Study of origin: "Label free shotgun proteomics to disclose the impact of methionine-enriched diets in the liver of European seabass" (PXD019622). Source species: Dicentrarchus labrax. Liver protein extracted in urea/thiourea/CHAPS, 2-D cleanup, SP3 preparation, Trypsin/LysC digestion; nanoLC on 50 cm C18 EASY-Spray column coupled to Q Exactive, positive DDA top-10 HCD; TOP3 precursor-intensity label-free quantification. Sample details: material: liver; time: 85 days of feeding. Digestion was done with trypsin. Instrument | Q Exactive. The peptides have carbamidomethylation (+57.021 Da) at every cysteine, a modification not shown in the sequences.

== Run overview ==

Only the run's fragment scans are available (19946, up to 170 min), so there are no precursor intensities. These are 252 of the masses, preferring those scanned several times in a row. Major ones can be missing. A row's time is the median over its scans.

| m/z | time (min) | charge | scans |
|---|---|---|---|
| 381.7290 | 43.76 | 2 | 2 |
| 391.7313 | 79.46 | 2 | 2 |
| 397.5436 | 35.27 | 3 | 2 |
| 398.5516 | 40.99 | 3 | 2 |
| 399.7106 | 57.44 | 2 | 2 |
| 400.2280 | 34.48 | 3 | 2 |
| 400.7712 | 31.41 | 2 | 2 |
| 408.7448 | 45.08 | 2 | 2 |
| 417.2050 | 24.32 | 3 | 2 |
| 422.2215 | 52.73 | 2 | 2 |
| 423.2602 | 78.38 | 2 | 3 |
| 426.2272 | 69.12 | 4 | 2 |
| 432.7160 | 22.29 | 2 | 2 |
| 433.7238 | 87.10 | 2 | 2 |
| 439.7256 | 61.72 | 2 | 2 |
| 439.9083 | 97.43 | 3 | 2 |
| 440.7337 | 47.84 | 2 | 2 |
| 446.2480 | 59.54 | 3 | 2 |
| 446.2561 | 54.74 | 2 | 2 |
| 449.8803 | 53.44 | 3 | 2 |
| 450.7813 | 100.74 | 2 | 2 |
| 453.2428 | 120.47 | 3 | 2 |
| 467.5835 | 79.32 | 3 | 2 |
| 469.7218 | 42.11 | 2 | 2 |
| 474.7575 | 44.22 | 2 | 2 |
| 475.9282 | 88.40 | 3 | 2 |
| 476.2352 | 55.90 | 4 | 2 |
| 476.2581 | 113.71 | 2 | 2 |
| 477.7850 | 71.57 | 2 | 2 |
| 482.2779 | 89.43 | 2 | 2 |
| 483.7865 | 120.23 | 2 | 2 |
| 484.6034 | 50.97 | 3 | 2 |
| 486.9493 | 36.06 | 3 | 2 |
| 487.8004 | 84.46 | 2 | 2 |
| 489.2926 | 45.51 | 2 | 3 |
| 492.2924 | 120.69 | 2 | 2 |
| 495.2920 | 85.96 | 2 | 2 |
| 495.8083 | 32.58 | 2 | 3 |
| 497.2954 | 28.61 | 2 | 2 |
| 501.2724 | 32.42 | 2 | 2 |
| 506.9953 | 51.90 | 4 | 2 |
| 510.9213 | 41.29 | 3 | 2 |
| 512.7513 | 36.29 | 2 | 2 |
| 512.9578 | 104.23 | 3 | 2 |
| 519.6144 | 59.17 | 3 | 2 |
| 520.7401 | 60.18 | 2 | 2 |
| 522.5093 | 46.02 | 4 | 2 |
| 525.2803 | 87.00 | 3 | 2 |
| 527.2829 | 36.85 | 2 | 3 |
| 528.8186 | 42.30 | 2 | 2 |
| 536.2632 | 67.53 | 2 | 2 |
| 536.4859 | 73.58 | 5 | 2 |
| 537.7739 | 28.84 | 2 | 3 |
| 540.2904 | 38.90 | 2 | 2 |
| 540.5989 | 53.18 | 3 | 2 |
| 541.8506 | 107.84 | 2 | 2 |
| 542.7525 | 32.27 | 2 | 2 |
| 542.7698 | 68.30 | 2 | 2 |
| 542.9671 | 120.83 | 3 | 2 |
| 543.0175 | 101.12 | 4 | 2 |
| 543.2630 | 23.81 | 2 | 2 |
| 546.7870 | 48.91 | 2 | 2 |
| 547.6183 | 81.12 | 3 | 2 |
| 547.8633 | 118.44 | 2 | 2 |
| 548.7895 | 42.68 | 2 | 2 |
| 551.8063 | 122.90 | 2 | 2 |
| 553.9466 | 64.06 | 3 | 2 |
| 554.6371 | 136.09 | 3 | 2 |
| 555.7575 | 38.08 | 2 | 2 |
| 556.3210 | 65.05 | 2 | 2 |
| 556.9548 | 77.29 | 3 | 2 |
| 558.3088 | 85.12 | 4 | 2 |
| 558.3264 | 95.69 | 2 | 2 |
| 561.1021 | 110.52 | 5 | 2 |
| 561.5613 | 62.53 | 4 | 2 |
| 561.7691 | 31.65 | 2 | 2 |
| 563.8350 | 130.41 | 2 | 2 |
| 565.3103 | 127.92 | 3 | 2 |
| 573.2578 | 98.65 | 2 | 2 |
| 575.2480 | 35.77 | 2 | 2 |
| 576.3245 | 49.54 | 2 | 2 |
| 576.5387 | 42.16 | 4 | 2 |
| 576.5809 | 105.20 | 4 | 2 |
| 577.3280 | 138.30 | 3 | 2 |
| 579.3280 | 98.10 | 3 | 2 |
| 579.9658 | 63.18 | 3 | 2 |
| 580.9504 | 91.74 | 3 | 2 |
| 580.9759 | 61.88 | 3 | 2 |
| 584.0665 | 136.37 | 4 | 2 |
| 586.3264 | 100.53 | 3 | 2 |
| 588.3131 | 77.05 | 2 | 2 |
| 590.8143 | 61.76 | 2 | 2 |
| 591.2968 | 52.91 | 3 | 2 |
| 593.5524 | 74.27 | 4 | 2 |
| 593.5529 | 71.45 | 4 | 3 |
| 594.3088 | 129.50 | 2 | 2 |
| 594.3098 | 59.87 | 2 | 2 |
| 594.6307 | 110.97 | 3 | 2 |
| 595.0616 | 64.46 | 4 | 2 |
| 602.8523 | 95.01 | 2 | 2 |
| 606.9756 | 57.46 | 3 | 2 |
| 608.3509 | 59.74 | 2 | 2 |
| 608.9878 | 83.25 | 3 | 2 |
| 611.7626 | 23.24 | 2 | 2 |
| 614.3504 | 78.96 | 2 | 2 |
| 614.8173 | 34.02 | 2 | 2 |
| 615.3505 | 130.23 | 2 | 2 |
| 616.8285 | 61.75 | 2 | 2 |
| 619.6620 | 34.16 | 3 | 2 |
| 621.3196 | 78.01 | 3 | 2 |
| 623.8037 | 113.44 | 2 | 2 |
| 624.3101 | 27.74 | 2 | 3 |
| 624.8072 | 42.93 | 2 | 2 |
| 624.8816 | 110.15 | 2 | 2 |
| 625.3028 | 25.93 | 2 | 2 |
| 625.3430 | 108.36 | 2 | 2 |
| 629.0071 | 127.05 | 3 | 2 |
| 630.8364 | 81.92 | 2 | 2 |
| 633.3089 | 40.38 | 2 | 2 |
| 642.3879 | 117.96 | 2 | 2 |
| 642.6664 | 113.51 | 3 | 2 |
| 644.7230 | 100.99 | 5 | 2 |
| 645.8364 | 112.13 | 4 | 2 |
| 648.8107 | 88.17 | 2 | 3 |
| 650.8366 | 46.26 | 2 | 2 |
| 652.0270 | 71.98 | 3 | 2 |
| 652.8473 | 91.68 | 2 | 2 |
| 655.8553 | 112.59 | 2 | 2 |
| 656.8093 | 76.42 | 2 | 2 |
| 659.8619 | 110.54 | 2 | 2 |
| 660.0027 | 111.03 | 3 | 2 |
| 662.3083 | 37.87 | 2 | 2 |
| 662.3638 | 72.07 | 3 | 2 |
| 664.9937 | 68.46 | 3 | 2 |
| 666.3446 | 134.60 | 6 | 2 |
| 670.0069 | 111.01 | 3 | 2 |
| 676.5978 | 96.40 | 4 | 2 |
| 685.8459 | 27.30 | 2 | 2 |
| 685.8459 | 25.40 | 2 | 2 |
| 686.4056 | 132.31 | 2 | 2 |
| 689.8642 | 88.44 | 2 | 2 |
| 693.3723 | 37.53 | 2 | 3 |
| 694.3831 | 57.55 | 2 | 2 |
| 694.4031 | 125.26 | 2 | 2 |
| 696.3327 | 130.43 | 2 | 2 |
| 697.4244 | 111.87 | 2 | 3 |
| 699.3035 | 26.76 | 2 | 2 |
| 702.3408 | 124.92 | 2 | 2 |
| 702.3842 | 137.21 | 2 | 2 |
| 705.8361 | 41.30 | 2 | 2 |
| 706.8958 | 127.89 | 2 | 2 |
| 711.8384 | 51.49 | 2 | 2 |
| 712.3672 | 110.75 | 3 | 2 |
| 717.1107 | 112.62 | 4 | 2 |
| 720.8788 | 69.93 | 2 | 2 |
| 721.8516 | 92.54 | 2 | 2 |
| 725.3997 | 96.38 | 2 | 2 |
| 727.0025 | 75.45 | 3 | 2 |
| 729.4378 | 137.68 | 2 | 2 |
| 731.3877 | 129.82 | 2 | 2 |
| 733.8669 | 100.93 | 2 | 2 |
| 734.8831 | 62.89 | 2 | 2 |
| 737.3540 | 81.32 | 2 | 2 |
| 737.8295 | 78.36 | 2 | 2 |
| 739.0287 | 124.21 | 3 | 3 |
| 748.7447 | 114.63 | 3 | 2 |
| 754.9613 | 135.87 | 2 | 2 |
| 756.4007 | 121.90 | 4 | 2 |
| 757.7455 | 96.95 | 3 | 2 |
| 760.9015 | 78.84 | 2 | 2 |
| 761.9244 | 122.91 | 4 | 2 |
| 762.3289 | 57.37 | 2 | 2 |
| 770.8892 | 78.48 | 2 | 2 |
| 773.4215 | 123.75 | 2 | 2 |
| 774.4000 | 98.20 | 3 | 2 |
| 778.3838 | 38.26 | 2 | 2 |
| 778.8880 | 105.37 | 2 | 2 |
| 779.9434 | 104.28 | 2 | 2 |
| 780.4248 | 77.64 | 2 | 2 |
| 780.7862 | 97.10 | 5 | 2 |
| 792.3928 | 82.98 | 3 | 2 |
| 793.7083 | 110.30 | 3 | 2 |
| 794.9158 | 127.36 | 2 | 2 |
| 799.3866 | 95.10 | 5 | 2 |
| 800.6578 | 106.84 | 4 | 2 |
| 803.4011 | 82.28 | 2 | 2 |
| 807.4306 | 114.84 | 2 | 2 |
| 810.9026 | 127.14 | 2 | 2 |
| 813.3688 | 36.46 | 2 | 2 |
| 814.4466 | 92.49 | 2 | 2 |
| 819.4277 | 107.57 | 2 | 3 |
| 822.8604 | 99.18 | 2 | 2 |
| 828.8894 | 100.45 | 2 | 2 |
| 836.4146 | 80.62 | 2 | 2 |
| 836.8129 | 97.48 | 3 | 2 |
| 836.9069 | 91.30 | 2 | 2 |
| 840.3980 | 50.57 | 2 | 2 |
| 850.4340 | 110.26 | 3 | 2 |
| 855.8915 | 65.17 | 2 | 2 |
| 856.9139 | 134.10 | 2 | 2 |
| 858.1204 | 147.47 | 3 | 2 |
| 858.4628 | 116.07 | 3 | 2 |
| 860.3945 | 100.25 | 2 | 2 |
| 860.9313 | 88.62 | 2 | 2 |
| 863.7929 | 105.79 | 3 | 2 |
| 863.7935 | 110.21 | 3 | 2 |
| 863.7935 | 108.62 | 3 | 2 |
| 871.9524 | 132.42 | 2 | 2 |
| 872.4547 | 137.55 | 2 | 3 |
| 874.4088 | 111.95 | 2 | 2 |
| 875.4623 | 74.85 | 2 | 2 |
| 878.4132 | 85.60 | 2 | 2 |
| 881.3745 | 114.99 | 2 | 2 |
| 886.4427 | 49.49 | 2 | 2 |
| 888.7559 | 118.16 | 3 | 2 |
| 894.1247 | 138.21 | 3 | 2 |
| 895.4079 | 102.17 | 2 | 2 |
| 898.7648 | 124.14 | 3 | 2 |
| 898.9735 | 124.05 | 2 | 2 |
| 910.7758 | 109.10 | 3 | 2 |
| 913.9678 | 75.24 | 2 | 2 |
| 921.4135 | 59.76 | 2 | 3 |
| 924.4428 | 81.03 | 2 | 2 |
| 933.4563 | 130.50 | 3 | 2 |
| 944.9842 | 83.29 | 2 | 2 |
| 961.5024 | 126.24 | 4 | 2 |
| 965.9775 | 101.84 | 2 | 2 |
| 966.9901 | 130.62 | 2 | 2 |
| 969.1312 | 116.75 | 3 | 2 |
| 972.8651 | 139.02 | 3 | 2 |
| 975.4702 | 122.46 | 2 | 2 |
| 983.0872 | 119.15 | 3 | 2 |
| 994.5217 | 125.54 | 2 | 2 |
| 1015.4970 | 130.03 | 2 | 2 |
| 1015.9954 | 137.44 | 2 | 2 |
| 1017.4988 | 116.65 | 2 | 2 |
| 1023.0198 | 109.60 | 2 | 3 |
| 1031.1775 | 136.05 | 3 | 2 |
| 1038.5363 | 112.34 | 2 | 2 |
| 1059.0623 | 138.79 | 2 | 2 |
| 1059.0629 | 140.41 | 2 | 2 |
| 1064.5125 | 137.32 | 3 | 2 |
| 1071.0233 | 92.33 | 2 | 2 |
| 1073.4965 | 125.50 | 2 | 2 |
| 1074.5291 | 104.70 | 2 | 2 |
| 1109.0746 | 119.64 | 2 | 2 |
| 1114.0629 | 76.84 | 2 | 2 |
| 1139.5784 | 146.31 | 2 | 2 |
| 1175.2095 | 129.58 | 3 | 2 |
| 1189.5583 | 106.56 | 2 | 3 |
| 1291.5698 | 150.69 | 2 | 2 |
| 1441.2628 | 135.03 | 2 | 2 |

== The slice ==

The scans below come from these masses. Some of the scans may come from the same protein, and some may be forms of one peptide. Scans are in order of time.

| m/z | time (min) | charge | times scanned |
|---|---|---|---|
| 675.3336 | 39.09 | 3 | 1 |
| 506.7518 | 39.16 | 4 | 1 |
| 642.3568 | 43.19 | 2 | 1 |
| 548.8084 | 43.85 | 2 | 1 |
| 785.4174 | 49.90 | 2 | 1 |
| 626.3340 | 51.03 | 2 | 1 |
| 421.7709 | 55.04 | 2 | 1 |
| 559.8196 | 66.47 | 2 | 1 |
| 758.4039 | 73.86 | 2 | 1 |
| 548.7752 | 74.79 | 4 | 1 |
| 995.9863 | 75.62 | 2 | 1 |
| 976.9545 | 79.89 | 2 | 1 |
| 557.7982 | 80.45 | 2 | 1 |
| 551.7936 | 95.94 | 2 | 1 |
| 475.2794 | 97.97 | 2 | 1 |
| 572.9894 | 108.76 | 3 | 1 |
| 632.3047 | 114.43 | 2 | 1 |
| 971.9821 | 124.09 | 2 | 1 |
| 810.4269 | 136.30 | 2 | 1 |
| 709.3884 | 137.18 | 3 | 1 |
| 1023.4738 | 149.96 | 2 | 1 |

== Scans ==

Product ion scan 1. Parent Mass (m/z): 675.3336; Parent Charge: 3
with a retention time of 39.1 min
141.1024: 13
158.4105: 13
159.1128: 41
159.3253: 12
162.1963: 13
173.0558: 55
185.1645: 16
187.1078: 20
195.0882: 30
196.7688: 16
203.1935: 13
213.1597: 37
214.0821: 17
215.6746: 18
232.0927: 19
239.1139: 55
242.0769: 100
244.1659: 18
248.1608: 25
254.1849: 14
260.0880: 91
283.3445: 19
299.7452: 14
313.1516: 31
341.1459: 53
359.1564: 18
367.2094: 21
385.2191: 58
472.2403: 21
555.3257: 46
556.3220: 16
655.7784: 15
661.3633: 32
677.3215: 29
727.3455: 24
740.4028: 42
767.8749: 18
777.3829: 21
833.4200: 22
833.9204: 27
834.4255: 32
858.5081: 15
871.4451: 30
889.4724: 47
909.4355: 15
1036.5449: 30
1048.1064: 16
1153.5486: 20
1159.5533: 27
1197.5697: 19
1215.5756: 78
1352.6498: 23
Shortlist:
1. DGSVLVTHGGTEMGQGIHTK: near certain, 99%
Explained peaks:
- y2+, 248.1608
- y3+, 385.2191
- y5+, 555.3257
- y7+, 740.4028
- y8+, 871.4451
- y12+, 1215.5756
- y13+, 1352.6498
- y14++, 727.3455
- y16++, 833.4200
- b2+, 173.0558
- b3+, 260.0880
- b4+, 359.1564
- b5+, 472.2403
- b12+, 1153.5486
- y3-H2O+, 367.2094
- y12-H2O+, 1197.5697
- y15-H2O++, 767.8749
- b3-H2O+, 242.0769
- b4-H2O+, 341.1459
- a3+, 232.0927
- int SV-CO, 159.1128
- int VL-CO, 185.1645
- int SV, 187.1078
- int HG, 195.0882
- int VL, 213.1597
- int TH, 239.1139
- y16++ M+1, 833.9204
- y16++ M+2, 834.4255

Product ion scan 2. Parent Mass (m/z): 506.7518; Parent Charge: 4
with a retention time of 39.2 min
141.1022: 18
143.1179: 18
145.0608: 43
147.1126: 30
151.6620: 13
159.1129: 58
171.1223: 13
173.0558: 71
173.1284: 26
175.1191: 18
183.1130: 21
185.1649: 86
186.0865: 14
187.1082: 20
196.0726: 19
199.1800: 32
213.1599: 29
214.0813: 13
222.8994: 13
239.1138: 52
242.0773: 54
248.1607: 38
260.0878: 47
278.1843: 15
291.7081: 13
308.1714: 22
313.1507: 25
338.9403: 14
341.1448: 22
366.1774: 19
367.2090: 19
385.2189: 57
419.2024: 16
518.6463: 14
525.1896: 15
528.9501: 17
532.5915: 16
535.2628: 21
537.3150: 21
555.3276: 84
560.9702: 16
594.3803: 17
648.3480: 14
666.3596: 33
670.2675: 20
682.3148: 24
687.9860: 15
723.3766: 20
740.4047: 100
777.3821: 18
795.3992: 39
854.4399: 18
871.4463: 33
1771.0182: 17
The same neutral mass as scan 1, in a different charge state and at about the same time. The peaks in common include that scan's b2+, b3+, y2+, y3+, y5+, y7+ and y8+.
Shortlist:
1. DGSVLVTHGGTEMGQGIHTK: very likely, 90%
Explained peaks:
- y1+, 147.1126
- y2+, 248.1607
- y3+, 385.2189
- y5+, 555.3276
- y7+, 740.4047
- y8+, 871.4463
- b2+, 173.0558
- b3+, 260.0878
- y3-H2O+, 367.2090
- y5-H2O+, 537.3150
- y6-NH3+, 666.3596
- y7-NH3+, 723.3766
- b3-H2O+, 242.0773
- b4-H2O+, 341.1448
- a2+, 145.0608
- int SV-CO, 159.1129
- int VL-CO, 185.1649
- int GQ, 186.0865
- int SV, 187.1082
- int VL, 213.1599
- int TH, 239.1138
- int GIH, 308.1714

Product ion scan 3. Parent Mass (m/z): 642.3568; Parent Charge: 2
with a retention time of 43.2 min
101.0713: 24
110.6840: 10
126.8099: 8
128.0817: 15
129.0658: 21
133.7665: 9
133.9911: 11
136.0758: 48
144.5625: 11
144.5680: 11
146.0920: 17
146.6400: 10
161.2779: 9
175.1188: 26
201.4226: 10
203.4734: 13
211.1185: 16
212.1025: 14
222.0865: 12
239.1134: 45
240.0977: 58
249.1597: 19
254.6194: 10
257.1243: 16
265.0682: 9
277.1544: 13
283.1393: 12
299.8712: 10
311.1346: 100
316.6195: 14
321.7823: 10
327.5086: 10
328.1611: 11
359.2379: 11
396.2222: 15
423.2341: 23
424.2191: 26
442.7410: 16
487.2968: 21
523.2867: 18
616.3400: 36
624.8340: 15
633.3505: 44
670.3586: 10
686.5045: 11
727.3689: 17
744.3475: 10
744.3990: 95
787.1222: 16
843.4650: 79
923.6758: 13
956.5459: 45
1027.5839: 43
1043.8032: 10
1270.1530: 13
Shortlist:
1. QQALVQEQLAR: near certain, 99%
Explained peaks:
- y1+, 175.1188
- y3+, 359.2379
- y4+, 487.2968
- y5+, 616.3400
- y6+, 744.3990
- y7+, 843.4650
- y8+, 956.5459
- y9+, 1027.5839
- b2+, 257.1243
- b3+, 328.1611
- y6-NH3+, 727.3689
- b2-H2O+, 239.1134
- b2-NH3+, 240.0977
- b3-NH3+, 311.1346
- b4-H2O+, 423.2341
- b4-NH3+, 424.2191
- b5-NH3+, 523.2867
- a1+, 101.0713
- parent-H2O++, 633.3505

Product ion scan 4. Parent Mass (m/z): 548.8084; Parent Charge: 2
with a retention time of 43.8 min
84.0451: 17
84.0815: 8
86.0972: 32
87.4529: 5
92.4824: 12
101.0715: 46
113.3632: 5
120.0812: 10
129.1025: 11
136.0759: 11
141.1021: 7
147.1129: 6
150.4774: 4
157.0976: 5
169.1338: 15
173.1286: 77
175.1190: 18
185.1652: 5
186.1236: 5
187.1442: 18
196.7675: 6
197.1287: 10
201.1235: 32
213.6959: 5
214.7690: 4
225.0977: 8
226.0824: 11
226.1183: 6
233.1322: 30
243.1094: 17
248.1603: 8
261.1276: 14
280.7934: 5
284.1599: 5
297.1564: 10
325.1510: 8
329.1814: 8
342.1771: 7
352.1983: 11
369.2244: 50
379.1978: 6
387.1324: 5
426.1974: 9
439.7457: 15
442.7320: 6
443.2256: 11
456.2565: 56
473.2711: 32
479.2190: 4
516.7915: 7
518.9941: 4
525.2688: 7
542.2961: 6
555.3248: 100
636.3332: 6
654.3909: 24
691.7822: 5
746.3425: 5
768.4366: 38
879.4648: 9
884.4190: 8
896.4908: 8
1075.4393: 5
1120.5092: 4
Shortlist:
1. SLQNVVSPPR: near certain, 99%
Explained peaks:
- y1+, 175.1190
- y3+, 369.2244
- y4+, 456.2565
- y5+, 555.3248
- y6+, 654.3909
- y7+, 768.4366
- y8+, 896.4908
- b2+, 201.1235
- b3+, 329.1814
- b4+, 443.2256
- b5+, 542.2961
- y3-NH3+, 352.1983
- y8-NH3+, 879.4648
- y8-H2O++, 439.7457
- b4-NH3+, 426.1974
- b5-NH3+, 525.2688
- a2+, 173.1286
- int QN, 243.1094
- int VSP, 284.1599
- int QNV, 342.1771
- immonium Q-NH3, 84.0451
- immonium L/I, 86.0972
- immonium Q, 101.0715

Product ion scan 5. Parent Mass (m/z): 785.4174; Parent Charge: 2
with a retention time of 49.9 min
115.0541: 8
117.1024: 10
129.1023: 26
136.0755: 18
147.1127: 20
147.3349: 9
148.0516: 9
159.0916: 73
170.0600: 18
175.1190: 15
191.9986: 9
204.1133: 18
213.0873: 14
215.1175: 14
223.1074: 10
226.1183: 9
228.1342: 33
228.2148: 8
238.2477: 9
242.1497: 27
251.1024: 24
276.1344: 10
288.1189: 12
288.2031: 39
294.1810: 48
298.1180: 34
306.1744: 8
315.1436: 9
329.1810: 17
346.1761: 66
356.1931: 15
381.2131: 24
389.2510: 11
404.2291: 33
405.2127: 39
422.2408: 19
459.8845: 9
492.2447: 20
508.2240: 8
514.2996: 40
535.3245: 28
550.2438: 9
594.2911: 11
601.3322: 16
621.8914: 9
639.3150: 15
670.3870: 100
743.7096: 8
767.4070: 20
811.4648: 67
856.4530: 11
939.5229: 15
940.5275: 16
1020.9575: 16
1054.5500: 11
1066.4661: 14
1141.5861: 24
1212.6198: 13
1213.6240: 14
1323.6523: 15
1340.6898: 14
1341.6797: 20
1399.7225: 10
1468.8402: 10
Shortlist: unassigned

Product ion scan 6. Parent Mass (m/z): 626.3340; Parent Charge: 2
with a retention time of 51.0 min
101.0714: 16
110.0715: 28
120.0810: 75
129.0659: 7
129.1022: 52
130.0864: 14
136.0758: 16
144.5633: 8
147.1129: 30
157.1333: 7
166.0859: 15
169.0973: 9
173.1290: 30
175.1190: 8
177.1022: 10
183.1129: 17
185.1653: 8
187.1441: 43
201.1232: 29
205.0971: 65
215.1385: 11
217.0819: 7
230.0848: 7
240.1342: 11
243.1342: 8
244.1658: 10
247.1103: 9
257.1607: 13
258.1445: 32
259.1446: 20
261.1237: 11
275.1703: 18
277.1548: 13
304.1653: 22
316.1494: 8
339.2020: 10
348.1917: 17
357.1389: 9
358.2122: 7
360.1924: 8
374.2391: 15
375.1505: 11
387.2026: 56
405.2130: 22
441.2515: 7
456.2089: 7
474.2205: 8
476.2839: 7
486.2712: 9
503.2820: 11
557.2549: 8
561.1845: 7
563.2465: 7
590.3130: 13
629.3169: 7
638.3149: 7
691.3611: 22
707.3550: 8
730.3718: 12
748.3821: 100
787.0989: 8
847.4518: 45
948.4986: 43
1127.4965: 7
Shortlist:
1. FGVTVGTSEVQK: near certain, 99%
Explained peaks:
- y1+, 147.1129
- y2+, 275.1703
- y3+, 374.2391
- y4+, 503.2820
- y5+, 590.3130
- y6+, 691.3611
- y7+, 748.3821
- y8+, 847.4518
- y9+, 948.4986
- b2+, 205.0971
- b3+, 304.1653
- b4+, 405.2130
- y1-H2O+, 129.1022
- y1-NH3+, 130.0864
- y2-H2O+, 257.1607
- y2-NH3+, 258.1445
- y7-H2O+, 730.3718
- b4-H2O+, 387.2026
- b5-H2O+, 486.2712
- a2+, 177.1022
- int VT-CO, 173.1290
- int VT-H2O, 183.1129
- int VT, 201.1232
- int SE, 217.0819
- int SEV, 316.1494
- int GTSE, 375.1505
- immonium Q, 101.0714
- immonium F, 120.0810

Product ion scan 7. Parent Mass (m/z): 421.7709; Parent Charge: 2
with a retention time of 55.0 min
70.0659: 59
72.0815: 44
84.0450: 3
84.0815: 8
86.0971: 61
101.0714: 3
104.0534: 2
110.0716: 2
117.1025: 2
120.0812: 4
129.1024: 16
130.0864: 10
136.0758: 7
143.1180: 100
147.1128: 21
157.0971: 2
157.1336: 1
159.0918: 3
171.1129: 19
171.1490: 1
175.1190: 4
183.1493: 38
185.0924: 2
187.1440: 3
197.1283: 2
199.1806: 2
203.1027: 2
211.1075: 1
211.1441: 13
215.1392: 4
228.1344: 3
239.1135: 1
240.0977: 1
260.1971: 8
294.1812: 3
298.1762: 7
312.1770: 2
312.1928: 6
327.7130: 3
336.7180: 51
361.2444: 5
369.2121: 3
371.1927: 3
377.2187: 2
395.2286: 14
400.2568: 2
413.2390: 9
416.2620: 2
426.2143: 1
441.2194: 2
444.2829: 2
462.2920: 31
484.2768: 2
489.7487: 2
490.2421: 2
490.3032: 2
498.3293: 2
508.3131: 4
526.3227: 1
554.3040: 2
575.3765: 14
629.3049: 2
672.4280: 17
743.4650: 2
Shortlist:
1. GLPITTIK: near certain, 99%
Explained peaks:
- y1+, 147.1128
- y2+, 260.1971
- y3+, 361.2444
- y4+, 462.2920
- y5+, 575.3765
- y6+, 672.4280
- y6++, 336.7180
- b2+, 171.1129
- y1-H2O+, 129.1024
- y1-NH3+, 130.0864
- y4-H2O+, 444.2829
- y6-H2O++, 327.7130
- a2+, 143.1180
- int LP-CO, 183.1493
- int TT-H2O, 185.0924
- int IT-CO, 187.1440
- int IT-H2O, 197.1283
- int TT, 203.1027
- int LP, 211.1441
- int IT, 215.1392
- int PIT-H2O, 294.1812
- int PIT, 312.1928
- int PITT, 413.2390
- int PITTI, 526.3227
- immonium P, 70.0659
- immonium K-NH3, 84.0815
- immonium L/I, 86.0971

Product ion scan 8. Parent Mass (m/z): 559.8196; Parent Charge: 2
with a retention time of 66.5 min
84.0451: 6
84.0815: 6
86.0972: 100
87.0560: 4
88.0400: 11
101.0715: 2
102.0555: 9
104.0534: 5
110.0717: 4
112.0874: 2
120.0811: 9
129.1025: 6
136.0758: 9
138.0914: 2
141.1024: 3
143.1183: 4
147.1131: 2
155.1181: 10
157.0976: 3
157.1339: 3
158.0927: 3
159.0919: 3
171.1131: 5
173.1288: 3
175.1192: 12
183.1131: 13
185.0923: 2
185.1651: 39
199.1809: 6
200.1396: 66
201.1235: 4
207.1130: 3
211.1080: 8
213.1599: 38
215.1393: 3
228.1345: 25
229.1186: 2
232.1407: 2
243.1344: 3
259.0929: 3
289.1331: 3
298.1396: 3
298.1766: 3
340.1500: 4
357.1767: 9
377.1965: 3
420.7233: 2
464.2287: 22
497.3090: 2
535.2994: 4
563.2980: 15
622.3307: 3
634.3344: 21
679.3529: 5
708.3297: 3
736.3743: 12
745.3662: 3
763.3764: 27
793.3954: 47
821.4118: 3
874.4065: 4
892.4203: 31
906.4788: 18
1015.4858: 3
Shortlist:
1. VLIGGGSGFVGR: near certain, 99%
Explained peaks:
- y1+, 175.1192
- y2+, 232.1407
- y5+, 535.2994
- y6+, 622.3307
- y7+, 679.3529
- y8+, 736.3743
- y9+, 793.3954
- y10+, 906.4788
- b2+, 213.1599
- b6+, 497.3090
- y1-NH3+, 158.0927
- a2+, 185.1651
- int VG-CO, 129.1025
- int IG-CO, 143.1183
- int VG, 157.0976
- int IG, 171.1131
- immonium L/I, 86.0972
- immonium R-NH3, 112.0874
- immonium F, 120.0811
Probably mixed in: NLEEAVSAMR, charge 2, m/z 560.28; its peaks: b2+ 228.1345, b3+ 357.1767, y3+ 377.1965, y4+ 464.2287, y5+ 563.2980, y6+ 634.3344, y7+ 763.3764, y8+ 892.4203

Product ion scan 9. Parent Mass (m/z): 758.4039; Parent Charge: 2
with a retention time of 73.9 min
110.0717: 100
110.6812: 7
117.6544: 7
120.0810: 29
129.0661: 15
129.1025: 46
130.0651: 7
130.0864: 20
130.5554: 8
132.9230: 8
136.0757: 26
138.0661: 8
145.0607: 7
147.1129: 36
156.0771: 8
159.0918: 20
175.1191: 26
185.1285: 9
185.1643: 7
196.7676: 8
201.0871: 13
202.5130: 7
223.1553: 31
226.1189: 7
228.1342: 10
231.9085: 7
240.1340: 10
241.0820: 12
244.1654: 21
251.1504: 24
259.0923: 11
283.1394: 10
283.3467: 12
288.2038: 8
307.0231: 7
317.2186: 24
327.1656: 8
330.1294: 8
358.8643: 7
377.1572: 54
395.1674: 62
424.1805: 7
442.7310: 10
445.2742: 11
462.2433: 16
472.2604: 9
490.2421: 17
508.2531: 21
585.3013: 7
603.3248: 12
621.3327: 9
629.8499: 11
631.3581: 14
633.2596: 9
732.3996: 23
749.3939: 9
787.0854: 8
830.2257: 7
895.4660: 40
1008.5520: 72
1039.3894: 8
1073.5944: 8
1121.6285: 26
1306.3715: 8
Shortlist:
1. EQHIIYTWQGLK: near certain, 99%
Explained peaks:
- y1+, 147.1129
- y3+, 317.2186
- y4+, 445.2742
- y5+, 631.3581
- y6+, 732.3996
- y7+, 895.4660
- y8+, 1008.5520
- y9+, 1121.6285
- y10++, 629.8499
- b3+, 395.1674
- b4+, 508.2531
- b5+, 621.3327
- y1-H2O+, 129.1025
- y1-NH3+, 130.0864
- b2-NH3+, 241.0820
- b3-H2O+, 377.1572
- b4-H2O+, 490.2421
- b5-H2O+, 603.3248
- parent-H2O++, 749.3939
- int HI-CO, 223.1553
- int HI, 251.1504
- immonium H, 110.0717
- immonium Y, 136.0757
- immonium W, 159.0918

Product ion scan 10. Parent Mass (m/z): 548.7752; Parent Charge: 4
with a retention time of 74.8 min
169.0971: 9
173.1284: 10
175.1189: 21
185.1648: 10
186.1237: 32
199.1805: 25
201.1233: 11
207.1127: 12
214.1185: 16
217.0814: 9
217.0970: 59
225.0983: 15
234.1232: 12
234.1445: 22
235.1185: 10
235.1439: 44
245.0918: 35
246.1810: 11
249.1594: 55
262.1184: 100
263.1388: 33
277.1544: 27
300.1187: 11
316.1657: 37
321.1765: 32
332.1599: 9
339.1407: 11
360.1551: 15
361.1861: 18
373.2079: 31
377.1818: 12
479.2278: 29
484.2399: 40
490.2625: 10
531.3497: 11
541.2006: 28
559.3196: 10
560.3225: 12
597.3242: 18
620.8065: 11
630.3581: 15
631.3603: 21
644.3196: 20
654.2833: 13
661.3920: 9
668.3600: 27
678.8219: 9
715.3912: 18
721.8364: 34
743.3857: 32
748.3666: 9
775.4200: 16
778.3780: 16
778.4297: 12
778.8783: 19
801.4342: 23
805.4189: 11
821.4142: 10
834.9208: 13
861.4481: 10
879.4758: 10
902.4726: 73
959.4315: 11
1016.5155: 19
Shortlist:
1. FNVYLLSDSHNPHAIYSSK: near certain, 99%
Explained peaks:
- y2+, 234.1445
- y3+, 321.1765
- y4+, 484.2399
- y5+, 597.3242
- y6+, 668.3600
- y7+, 805.4189
- y8+, 902.4726
- y9+, 1016.5155
- y11++, 620.8065
- y13++, 721.8364
- y14++, 778.3780
- y15++, 834.9208
- y17+++, 644.3196
- b2+, 262.1184
- b3+, 361.1861
- b2-NH3+, 245.0918
- a2+, 234.1232
- int SHN, 339.1407
- int NVY, 377.1818
- int NVYL, 490.2625
- y14++ M+1, 778.8783

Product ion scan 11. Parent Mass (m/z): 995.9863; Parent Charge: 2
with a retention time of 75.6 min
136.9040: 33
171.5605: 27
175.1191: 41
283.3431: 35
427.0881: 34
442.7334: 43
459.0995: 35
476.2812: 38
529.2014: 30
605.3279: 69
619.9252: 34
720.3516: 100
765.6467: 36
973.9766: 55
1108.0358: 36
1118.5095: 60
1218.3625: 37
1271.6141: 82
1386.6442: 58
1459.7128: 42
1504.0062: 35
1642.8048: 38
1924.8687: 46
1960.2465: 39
Shortlist:
1. TCAALVTRPWDDETLSR: very likely, 90%
Explained peaks:
- y1+, 175.1191
- y4+, 476.2812
- y5+, 605.3279
- y6+, 720.3516
- y9+, 1118.5095
- b11+, 1271.6141
- b12+, 1386.6442

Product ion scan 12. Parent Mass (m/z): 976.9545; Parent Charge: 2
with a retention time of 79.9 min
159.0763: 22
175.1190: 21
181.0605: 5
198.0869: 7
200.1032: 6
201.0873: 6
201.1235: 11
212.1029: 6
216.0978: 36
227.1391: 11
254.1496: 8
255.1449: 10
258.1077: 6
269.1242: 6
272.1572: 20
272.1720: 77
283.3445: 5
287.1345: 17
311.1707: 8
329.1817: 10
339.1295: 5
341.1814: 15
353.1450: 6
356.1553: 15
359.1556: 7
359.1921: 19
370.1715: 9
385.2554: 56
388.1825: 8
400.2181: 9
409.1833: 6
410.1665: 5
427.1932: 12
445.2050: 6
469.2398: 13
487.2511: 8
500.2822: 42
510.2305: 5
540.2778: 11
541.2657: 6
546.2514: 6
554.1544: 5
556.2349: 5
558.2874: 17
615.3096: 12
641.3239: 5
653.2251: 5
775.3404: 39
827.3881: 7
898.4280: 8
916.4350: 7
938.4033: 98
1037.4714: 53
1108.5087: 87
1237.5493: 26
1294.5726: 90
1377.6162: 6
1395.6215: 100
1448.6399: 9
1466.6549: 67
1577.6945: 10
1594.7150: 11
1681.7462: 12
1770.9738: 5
Shortlist:
1. SAISQATGEAVYCDDIPR: near certain, 99%
Explained peaks:
- y1+, 175.1190
- y2+, 272.1720
- y3+, 385.2554
- y4+, 500.2822
- y5+, 615.3096
- y6+, 775.3404
- y7+, 938.4033
- y8+, 1037.4714
- y9+, 1108.5087
- y10+, 1237.5493
- y11+, 1294.5726
- y12+, 1395.6215
- y13+, 1466.6549
- y14+, 1594.7150
- b2+, 159.0763
- b3+, 272.1572
- b4+, 359.1921
- b5+, 487.2511
- b6+, 558.2874
- b10+, 916.4350
- b16+, 1681.7462
- y2-NH3+, 255.1449
- y12-H2O+, 1377.6162
- y13-H2O+, 1448.6399
- y14-NH3+, 1577.6945
- b3-H2O+, 254.1496
- b4-H2O+, 341.1814
- b5-H2O+, 469.2398
- b6-H2O+, 540.2778
- b6-NH3+, 541.2657
- b7-H2O+, 641.3239
- b9-H2O+, 827.3881
- b10-H2O+, 898.4280
- int SQ-H2O, 198.0869
- int QA, 200.1032
- int EA, 201.0873
- int IS, 201.1235
- int SQ, 216.0978
- int GEA, 258.1077
- int SQA-H2O, 269.1242
- int SQA, 287.1345
- int ISQ-H2O, 311.1707
- int ISQ, 329.1817
- int ATGE, 359.1556
- int SQAT, 388.1825
- int AISQ, 400.2181
- int YCDD, 554.1544

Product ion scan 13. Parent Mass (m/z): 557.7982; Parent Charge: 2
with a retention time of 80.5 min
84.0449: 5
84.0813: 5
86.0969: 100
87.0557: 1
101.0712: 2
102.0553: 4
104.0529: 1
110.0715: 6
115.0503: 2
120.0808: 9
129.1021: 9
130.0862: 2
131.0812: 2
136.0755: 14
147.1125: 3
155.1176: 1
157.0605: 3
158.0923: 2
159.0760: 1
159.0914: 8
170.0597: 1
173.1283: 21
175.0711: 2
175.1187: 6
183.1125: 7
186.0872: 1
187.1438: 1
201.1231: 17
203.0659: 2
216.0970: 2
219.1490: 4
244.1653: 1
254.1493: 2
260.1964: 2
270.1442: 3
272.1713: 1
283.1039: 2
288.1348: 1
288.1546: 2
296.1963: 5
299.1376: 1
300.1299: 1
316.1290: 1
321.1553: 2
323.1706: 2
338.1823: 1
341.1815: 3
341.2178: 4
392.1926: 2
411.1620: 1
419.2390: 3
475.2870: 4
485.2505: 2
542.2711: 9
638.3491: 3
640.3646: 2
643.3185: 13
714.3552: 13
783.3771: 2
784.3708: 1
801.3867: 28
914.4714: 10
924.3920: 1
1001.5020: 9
Shortlist:
1. ISLSATGFYR: near certain, 99%
Explained peaks:
- y1+, 175.1187
- y2+, 338.1823
- y3+, 485.2505
- y4+, 542.2711
- y5+, 643.3185
- y6+, 714.3552
- y7+, 801.3867
- y8+, 914.4714
- y9+, 1001.5020
- b2+, 201.1231
- y1-NH3+, 158.0923
- y2-NH3+, 321.1553
- y7-H2O+, 783.3771
- y7-H2O++, 392.1926
- b2-H2O+, 183.1125
- b3-H2O+, 296.1963
- a2+, 173.1283
- int SA-CO, 131.0812
- int SA, 159.0760
- int SLS-H2O, 270.1442
- int SLS, 288.1546
- immonium L/I, 86.0969
- immonium F, 120.0808
- immonium Y, 136.0755

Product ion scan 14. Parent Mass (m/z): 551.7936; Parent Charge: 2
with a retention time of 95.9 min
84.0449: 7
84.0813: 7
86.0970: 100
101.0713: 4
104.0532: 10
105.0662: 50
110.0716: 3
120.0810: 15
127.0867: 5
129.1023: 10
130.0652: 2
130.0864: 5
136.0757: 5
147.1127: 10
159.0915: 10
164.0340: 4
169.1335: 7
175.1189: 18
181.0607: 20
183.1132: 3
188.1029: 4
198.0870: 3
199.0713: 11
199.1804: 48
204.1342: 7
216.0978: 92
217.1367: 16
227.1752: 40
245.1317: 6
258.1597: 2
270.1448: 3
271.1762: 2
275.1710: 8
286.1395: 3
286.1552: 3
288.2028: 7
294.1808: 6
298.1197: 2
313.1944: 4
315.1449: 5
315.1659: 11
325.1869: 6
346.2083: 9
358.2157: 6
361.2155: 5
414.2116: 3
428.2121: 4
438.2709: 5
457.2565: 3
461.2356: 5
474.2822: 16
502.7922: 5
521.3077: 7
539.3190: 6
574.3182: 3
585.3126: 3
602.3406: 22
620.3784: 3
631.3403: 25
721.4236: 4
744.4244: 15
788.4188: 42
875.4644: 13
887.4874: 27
Shortlist:
1. SQVWQWIR: near certain, 99%
Explained peaks:
- y1+, 175.1189
- y2+, 288.2028
- y3+, 474.2822
- y4+, 602.3406
- y5+, 788.4188
- y6+, 887.4874
- b2+, 216.0978
- b3+, 315.1659
- y2-NH3+, 271.1762
- y3-NH3+, 457.2565
- y4-NH3+, 585.3126
- b2-H2O+, 198.0870
- b2-NH3+, 199.0713
- a2+, 188.1029
- int VW-CO, 258.1597
- int VW, 286.1552
- int WQ, 315.1449
- int QVW, 414.2116
- immonium Q-NH3, 84.0449
- immonium L/I, 86.0970
- immonium Q, 101.0713
- immonium W, 159.0915
Probably mixed in: ILMLGLDAAGK, charge 2, m/z 551.32; its peaks: y1+ 147.1127, y2+ 204.1342, b2+ 227.1752, y3+ 275.1710, y4+ 346.2083, b3+ 358.2157, y5+ 461.2356, y6+ 574.3182, y7+ 631.3403, y8+ 744.4244, y9+ 875.4644

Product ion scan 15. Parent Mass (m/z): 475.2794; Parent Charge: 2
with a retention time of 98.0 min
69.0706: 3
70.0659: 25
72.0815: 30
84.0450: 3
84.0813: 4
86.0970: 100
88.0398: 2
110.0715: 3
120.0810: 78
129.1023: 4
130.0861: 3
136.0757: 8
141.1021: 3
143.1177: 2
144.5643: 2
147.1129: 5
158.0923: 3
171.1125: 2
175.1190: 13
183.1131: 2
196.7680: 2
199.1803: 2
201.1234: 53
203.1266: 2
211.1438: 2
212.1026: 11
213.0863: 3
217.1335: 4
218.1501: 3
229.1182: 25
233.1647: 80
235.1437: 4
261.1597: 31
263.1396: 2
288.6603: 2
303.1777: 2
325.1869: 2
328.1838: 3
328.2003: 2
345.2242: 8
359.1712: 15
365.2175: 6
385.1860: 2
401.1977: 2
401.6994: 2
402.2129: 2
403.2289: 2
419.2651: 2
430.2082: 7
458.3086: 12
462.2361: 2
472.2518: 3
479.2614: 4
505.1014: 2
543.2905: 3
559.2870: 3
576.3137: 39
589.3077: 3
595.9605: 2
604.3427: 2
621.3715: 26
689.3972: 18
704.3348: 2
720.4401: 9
Shortlist:
1. FIIPNFAK: near certain, 99%
Explained peaks:
- y1+, 147.1129
- y2+, 218.1501
- y3+, 365.2175
- y4+, 479.2614
- y5+, 576.3137
- y5++, 288.6603
- y6+, 689.3972
- b2+, 261.1597
- y1-H2O+, 129.1023
- y1-NH3+, 130.0861
- y2-NH3+, 201.1234
- y4-NH3+, 462.2361
- y5-NH3+, 559.2870
- a2+, 233.1647
- int IP, 211.1438
- int PN, 212.1026
- int IPN, 325.1869
- int PNF, 359.1712
- int PNFA, 430.2082
- int IPNF, 472.2518
- immonium P, 70.0659
- immonium K-NH3, 84.0813
- immonium L/I, 86.0970
- immonium F, 120.0810

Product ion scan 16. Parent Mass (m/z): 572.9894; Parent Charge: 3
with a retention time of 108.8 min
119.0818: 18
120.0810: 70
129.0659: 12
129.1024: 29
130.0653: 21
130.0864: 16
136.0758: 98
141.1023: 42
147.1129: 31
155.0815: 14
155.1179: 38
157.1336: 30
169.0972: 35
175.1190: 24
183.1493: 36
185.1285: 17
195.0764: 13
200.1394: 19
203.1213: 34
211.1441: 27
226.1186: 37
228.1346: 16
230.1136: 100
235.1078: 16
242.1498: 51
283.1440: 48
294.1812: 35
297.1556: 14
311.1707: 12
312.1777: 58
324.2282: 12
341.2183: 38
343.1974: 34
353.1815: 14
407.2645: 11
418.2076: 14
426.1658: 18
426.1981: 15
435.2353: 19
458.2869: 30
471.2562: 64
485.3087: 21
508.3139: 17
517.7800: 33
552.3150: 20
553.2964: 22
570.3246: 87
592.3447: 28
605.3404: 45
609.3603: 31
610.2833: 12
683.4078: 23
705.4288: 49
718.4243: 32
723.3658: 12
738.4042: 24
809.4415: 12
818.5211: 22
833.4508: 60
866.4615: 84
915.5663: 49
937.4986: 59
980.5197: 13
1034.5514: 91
Shortlist:
1. TQIQVLPAGAETTLFK: near certain, 99%
Explained peaks:
- y1+, 147.1129
- y2+, 294.1812
- y3+, 407.2645
- y4+, 508.3139
- y5+, 609.3603
- y6+, 738.4042
- y7+, 809.4415
- y8+, 866.4615
- y9+, 937.4986
- y10+, 1034.5514
- y10++, 517.7800
- b2+, 230.1136
- b3+, 343.1974
- b4+, 471.2562
- b5+, 570.3246
- b6+, 683.4078
- y1-H2O+, 129.1024
- y1-NH3+, 130.0864
- b5-H2O+, 552.3150
- b5-NH3+, 553.2964
- int AG, 129.0659
- int PA-CO, 141.1023
- int PA, 169.0972
- int LP-CO, 183.1493
- int QV-CO, 200.1394
- int LP, 211.1441
- int PAG, 226.1186
- int QV, 228.1346
- int QI, 242.1498
- int PAGA, 297.1556
- int IQV, 341.2183
- int PAGAE, 426.1981
- immonium F, 120.0810
Probably mixed in: YFDLGLPYR, charge 2, m/z 572.30; its peaks: y1+ 175.1190, b3+ 426.1658, y3+ 435.2353, y5+ 605.3404, y6+ 718.4243, y7+ 833.4508, y8+ 980.5197

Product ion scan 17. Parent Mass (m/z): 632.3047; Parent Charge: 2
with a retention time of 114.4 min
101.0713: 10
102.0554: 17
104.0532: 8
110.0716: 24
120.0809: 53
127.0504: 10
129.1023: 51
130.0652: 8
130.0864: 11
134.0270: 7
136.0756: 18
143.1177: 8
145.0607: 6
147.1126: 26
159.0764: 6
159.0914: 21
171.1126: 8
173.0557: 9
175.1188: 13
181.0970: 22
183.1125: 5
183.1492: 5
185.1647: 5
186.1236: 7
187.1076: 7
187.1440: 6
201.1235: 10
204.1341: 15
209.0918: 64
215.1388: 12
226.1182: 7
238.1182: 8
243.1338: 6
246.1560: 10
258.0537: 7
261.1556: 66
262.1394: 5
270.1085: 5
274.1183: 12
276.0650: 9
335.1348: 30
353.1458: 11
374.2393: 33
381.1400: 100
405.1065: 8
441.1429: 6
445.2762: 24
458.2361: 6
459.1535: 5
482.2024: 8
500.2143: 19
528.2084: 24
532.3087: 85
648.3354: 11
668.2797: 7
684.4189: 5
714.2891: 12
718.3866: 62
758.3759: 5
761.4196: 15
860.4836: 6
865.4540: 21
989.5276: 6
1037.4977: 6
Shortlist:
1. EPGDFWSALGGK: near certain, 99%
Explained peaks:
- y1+, 147.1126
- y2+, 204.1341
- y3+, 261.1556
- y4+, 374.2393
- y5+, 445.2762
- y6+, 532.3087
- y7+, 718.3866
- y8+, 865.4540
- y10+, 1037.4977
- y1-H2O+, 129.1023
- y1-NH3+, 130.0864
- y2-H2O+, 186.1236
- y2-NH3+, 187.1076
- b2-H2O+, 209.0918
- b4-H2O+, 381.1400
- b5-H2O+, 528.2084
- b6-H2O+, 714.2891
- a1+, 102.0554
- int LG-CO, 143.1177
- int GD-CO, 145.0607
- int SA, 159.0764
- int LG, 171.1126
- int GD, 173.0557
- int PGD, 270.1085
- int WS, 274.1183
- int WSAL, 458.2361
- immonium F, 120.0809
- immonium W, 159.0914

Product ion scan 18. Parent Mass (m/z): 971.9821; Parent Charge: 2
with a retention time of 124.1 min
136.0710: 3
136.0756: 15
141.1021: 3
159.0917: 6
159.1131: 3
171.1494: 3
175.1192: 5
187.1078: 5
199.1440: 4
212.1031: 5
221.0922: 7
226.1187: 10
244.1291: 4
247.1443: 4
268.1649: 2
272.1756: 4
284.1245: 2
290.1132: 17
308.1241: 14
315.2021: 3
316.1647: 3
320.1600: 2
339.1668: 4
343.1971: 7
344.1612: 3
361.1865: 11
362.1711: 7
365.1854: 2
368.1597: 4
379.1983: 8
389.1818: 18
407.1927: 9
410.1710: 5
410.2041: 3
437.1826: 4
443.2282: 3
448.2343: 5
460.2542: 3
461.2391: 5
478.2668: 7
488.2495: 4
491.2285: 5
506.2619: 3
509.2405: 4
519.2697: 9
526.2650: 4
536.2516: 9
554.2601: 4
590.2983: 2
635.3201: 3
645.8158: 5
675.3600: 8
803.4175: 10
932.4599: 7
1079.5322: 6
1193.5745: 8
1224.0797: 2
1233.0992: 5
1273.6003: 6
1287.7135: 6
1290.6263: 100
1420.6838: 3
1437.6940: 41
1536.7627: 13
Shortlist:
1. YGSVVFPNFEQGVACLR: near certain, 99%
Explained peaks:
- y1+, 175.1192
- y3+, 448.2343
- y4+, 519.2697
- y6+, 675.3600
- y7+, 803.4175
- y8+, 932.4599
- y9+, 1079.5322
- y10+, 1193.5745
- y11+, 1290.6263
- y11++, 645.8158
- y12+, 1437.6940
- y13+, 1536.7627
- b2+, 221.0922
- b3+, 308.1241
- b4+, 407.1927
- b5+, 506.2619
- y11-NH3+, 1273.6003
- b3-H2O+, 290.1132
- b4-H2O+, 389.1818
- b5-H2O+, 488.2495
- b6-H2O+, 635.3201
- a4+, 379.1983
- a5+, 478.2668
- int SV-CO, 159.1131
- int VV-CO, 171.1494
- int SV, 187.1078
- int VV, 199.1440
- int PN, 212.1031
- int GSV-H2O, 226.1187
- int GSV, 244.1291
- int VF, 247.1443
- int GSVV, 343.1971
- immonium Y, 136.0756

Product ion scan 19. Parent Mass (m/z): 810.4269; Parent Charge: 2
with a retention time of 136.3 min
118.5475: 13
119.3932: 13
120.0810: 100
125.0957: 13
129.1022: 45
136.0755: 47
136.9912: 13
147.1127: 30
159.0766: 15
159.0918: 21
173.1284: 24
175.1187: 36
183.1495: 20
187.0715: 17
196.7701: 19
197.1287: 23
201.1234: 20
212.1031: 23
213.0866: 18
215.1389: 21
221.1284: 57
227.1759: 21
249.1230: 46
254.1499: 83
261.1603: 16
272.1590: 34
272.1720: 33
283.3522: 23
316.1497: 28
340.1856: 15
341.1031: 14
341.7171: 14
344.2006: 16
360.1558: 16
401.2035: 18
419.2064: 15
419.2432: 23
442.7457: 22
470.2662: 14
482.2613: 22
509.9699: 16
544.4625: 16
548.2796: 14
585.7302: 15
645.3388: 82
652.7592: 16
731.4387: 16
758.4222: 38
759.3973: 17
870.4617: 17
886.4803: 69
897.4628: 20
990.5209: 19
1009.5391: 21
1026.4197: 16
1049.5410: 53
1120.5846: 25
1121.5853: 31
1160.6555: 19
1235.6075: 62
Shortlist:
1. ASLLDAYQLPEIMR: near certain, 99%
Explained peaks:
- y1+, 175.1187
- y3+, 419.2432
- y5+, 645.3388
- y6+, 758.4222
- y7+, 886.4803
- y8+, 1049.5410
- y9+, 1120.5846
- y10+, 1235.6075
- b2+, 159.0766
- b3+, 272.1590
- b3-H2O+, 254.1499
- b5-H2O+, 482.2613
- int LPE, 340.1856
- immonium Y, 136.0755
- y9+ M+1, 1121.5853

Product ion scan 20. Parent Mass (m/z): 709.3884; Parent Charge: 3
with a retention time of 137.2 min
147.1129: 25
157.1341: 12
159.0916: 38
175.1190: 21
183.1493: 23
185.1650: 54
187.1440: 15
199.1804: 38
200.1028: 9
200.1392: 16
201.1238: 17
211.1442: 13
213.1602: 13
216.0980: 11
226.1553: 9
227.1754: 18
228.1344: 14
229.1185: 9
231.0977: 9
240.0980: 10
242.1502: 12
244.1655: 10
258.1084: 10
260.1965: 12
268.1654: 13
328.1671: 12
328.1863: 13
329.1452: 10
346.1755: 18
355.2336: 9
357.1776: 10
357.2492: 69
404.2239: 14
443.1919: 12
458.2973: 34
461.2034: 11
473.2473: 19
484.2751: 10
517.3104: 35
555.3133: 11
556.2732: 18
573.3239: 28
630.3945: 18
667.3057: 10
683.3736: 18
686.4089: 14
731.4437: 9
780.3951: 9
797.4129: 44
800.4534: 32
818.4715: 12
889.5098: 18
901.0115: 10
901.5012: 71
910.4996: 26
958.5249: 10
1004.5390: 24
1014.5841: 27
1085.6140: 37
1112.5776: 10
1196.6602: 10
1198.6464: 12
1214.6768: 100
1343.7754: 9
Shortlist:
1. ILQEAQNLMALTNIDTPLK: near certain, 99%
Explained peaks:
- y1+, 147.1129
- y2+, 260.1965
- y3+, 357.2492
- y4+, 458.2973
- y5+, 573.3239
- y6+, 686.4089
- y7+, 800.4534
- y8+, 901.5012
- y9+, 1014.5841
- y10+, 1085.6140
- b2+, 227.1754
- b3+, 355.2336
- b4+, 484.2751
- b5+, 555.3133
- b6+, 683.3736
- b7+, 797.4129
- b8+, 910.4996
- b10+, 1112.5776
- y11-H2O+, 1198.6464
- b7-NH3+, 780.3951
- a2+, 199.1804
- int PL-CO, 183.1493
- int AQ, 200.1028
- int NL-CO, 200.1392
- int ID-CO, 201.1238
- int PL, 211.1442
- int TN, 216.0980
- int NL, 228.1344
- int ID, 229.1185
- int QE-H2O, 240.0980
- int LQ, 242.1502
- int QE, 258.1084
- int QEA, 329.1452
- int EAQN, 443.1919

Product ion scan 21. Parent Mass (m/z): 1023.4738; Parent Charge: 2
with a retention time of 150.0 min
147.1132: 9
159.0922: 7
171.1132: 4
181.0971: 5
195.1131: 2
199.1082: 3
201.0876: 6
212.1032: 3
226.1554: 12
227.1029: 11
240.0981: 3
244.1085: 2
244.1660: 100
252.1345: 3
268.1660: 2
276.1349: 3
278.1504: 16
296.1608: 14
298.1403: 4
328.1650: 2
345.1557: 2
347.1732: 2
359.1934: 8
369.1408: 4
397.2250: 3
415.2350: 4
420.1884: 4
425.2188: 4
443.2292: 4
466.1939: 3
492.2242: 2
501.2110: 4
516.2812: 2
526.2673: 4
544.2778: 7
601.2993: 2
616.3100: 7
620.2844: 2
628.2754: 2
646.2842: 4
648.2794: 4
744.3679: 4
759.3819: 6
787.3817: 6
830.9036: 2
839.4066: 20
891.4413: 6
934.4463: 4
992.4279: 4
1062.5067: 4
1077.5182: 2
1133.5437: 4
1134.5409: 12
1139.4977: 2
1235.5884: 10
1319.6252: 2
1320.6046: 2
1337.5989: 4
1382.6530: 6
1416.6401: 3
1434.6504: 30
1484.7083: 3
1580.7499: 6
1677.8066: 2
Shortlist:
1. [Gln->pyro-Glu]-QGAEPPTFTGWFQAWDPK: near certain, 99%
Explained peaks:
- y1+, 147.1132
- y2+, 244.1660
- y3+, 359.1934
- y5+, 616.3100
- y6+, 744.3679
- y7+, 891.4413
- y8+, 1077.5182
- y9+, 1134.5409
- y10+, 1235.5884
- y11+, 1382.6530
- y13+, 1580.7499
- y14+, 1677.8066
- y14++, 839.4066
- b3+, 240.0981
- b4+, 369.1408
- b5+, 466.1939
- y2-H2O+, 226.1554
- b7-H2O+, 646.2842
- a3+, 212.1032
- int PT-CO, 171.1132
- int PT-H2O, 181.0971
- int PP, 195.1131
- int PT, 199.1082
- int AE, 201.0876
- int EP, 227.1029
- int GW, 244.1085
- int FQ, 276.1349
- int PPT-H2O, 278.1504
- int PPT, 296.1608
- int AEP, 298.1403
- int TGW, 345.1557
- int FQA, 347.1732
- int PPTF, 443.2292
- int FTGW, 492.2242
- int QAWD, 501.2110
- int PPTFT, 544.2778
- int PPTFTG, 601.2993
- immonium W, 159.0922

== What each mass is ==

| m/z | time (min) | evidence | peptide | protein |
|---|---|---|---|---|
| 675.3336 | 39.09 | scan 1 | DGSVLVTHGGTEMGQGIHTK | Xanthine dehydrogenase/oxidase (A0A8C4IQP1) |
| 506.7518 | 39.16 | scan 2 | DGSVLVTHGGTEMGQGIHTK | Xanthine dehydrogenase/oxidase (A0A8C4IQP1) |
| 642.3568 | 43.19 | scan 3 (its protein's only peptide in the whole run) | QQALVQEQLAR | Coiled-coil-helix-coiled-coil-helix domain containing 6b (A0A8C4DQD6) (rests on one peptide) |
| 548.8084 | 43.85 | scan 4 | SLQNVVSPPR | Macrophage-capping protein (A0A8C4EQR8) |
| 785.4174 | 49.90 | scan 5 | unlabelled | - |
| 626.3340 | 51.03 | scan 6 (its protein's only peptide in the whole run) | FGVTVGTSEVQK | commd7 (rests on one peptide) |
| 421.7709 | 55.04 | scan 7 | GLPITTIK | Macrophage-capping protein (A0A8C4EQR8) |
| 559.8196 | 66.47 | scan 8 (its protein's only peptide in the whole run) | VLIGGGSGFVGR | sdr39u1 (rests on one peptide) |
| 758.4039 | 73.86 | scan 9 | EQHIIYTWQGLK | Macrophage-capping protein (A0A8C4EQR8) |
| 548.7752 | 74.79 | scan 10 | FNVYLLSDSHNPHAIYSSK | Xanthine dehydrogenase/oxidase (A0A8C4IQP1) |
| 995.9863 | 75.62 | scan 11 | TCAALVTRPWDDETLSR | Xanthine dehydrogenase/oxidase (A0A8C4IQP1) |
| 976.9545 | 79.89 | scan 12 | SAISQATGEAVYCDDIPR | Xanthine dehydrogenase/oxidase (A0A8C4IQP1) |
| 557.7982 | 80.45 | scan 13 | ISLSATGFYR | Xanthine dehydrogenase/oxidase (A0A8C4IQP1) |
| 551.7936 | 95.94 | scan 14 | SQVWQWIR | malate synthase (A0A8C4DS55) |
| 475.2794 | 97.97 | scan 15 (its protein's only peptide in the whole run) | FIIPNFAK | glutaminase (A0A8C4INE8) (rests on one peptide) |
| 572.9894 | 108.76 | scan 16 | TQIQVLPAGAETTLFK | Macrophage-capping protein (A0A8C4EQR8) |
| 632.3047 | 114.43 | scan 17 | EPGDFWSALGGK | Macrophage-capping protein (A0A8C4EQR8) |
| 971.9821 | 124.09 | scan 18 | YGSVVFPNFEQGVACLR | agps |
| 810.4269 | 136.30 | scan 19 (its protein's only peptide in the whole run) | ASLLDAYQLPEIMR | dhx36 (rests on one peptide) |
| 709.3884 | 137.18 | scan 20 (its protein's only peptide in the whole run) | ILQEAQNLMALTNIDTPLK | Cell division cycle 5-like protein (A0A8C4HFS6) (rests on one peptide) |
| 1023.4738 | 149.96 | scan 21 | [Gln->pyro-Glu]-QGAEPPTFTGWFQAWDPK | Macrophage-capping protein (A0A8C4EQR8) |

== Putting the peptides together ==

- Scans 1, 2, 10, 11, 12 and 13: 5 peptides of Xanthine dehydrogenase/oxidase (A0A8C4IQP1). These scans cover residues 475-491, 589-606, 1036-1055, 1135-1144 and 1249-1267 of its 1339 residues.
- Scans 4, 7, 9, 16, 17 and 21: 6 peptides of Macrophage-capping protein (A0A8C4EQR8). These scans cover residues 355-370, 466-477, 620-631, 639-648 and 720-745 of its 759 residues.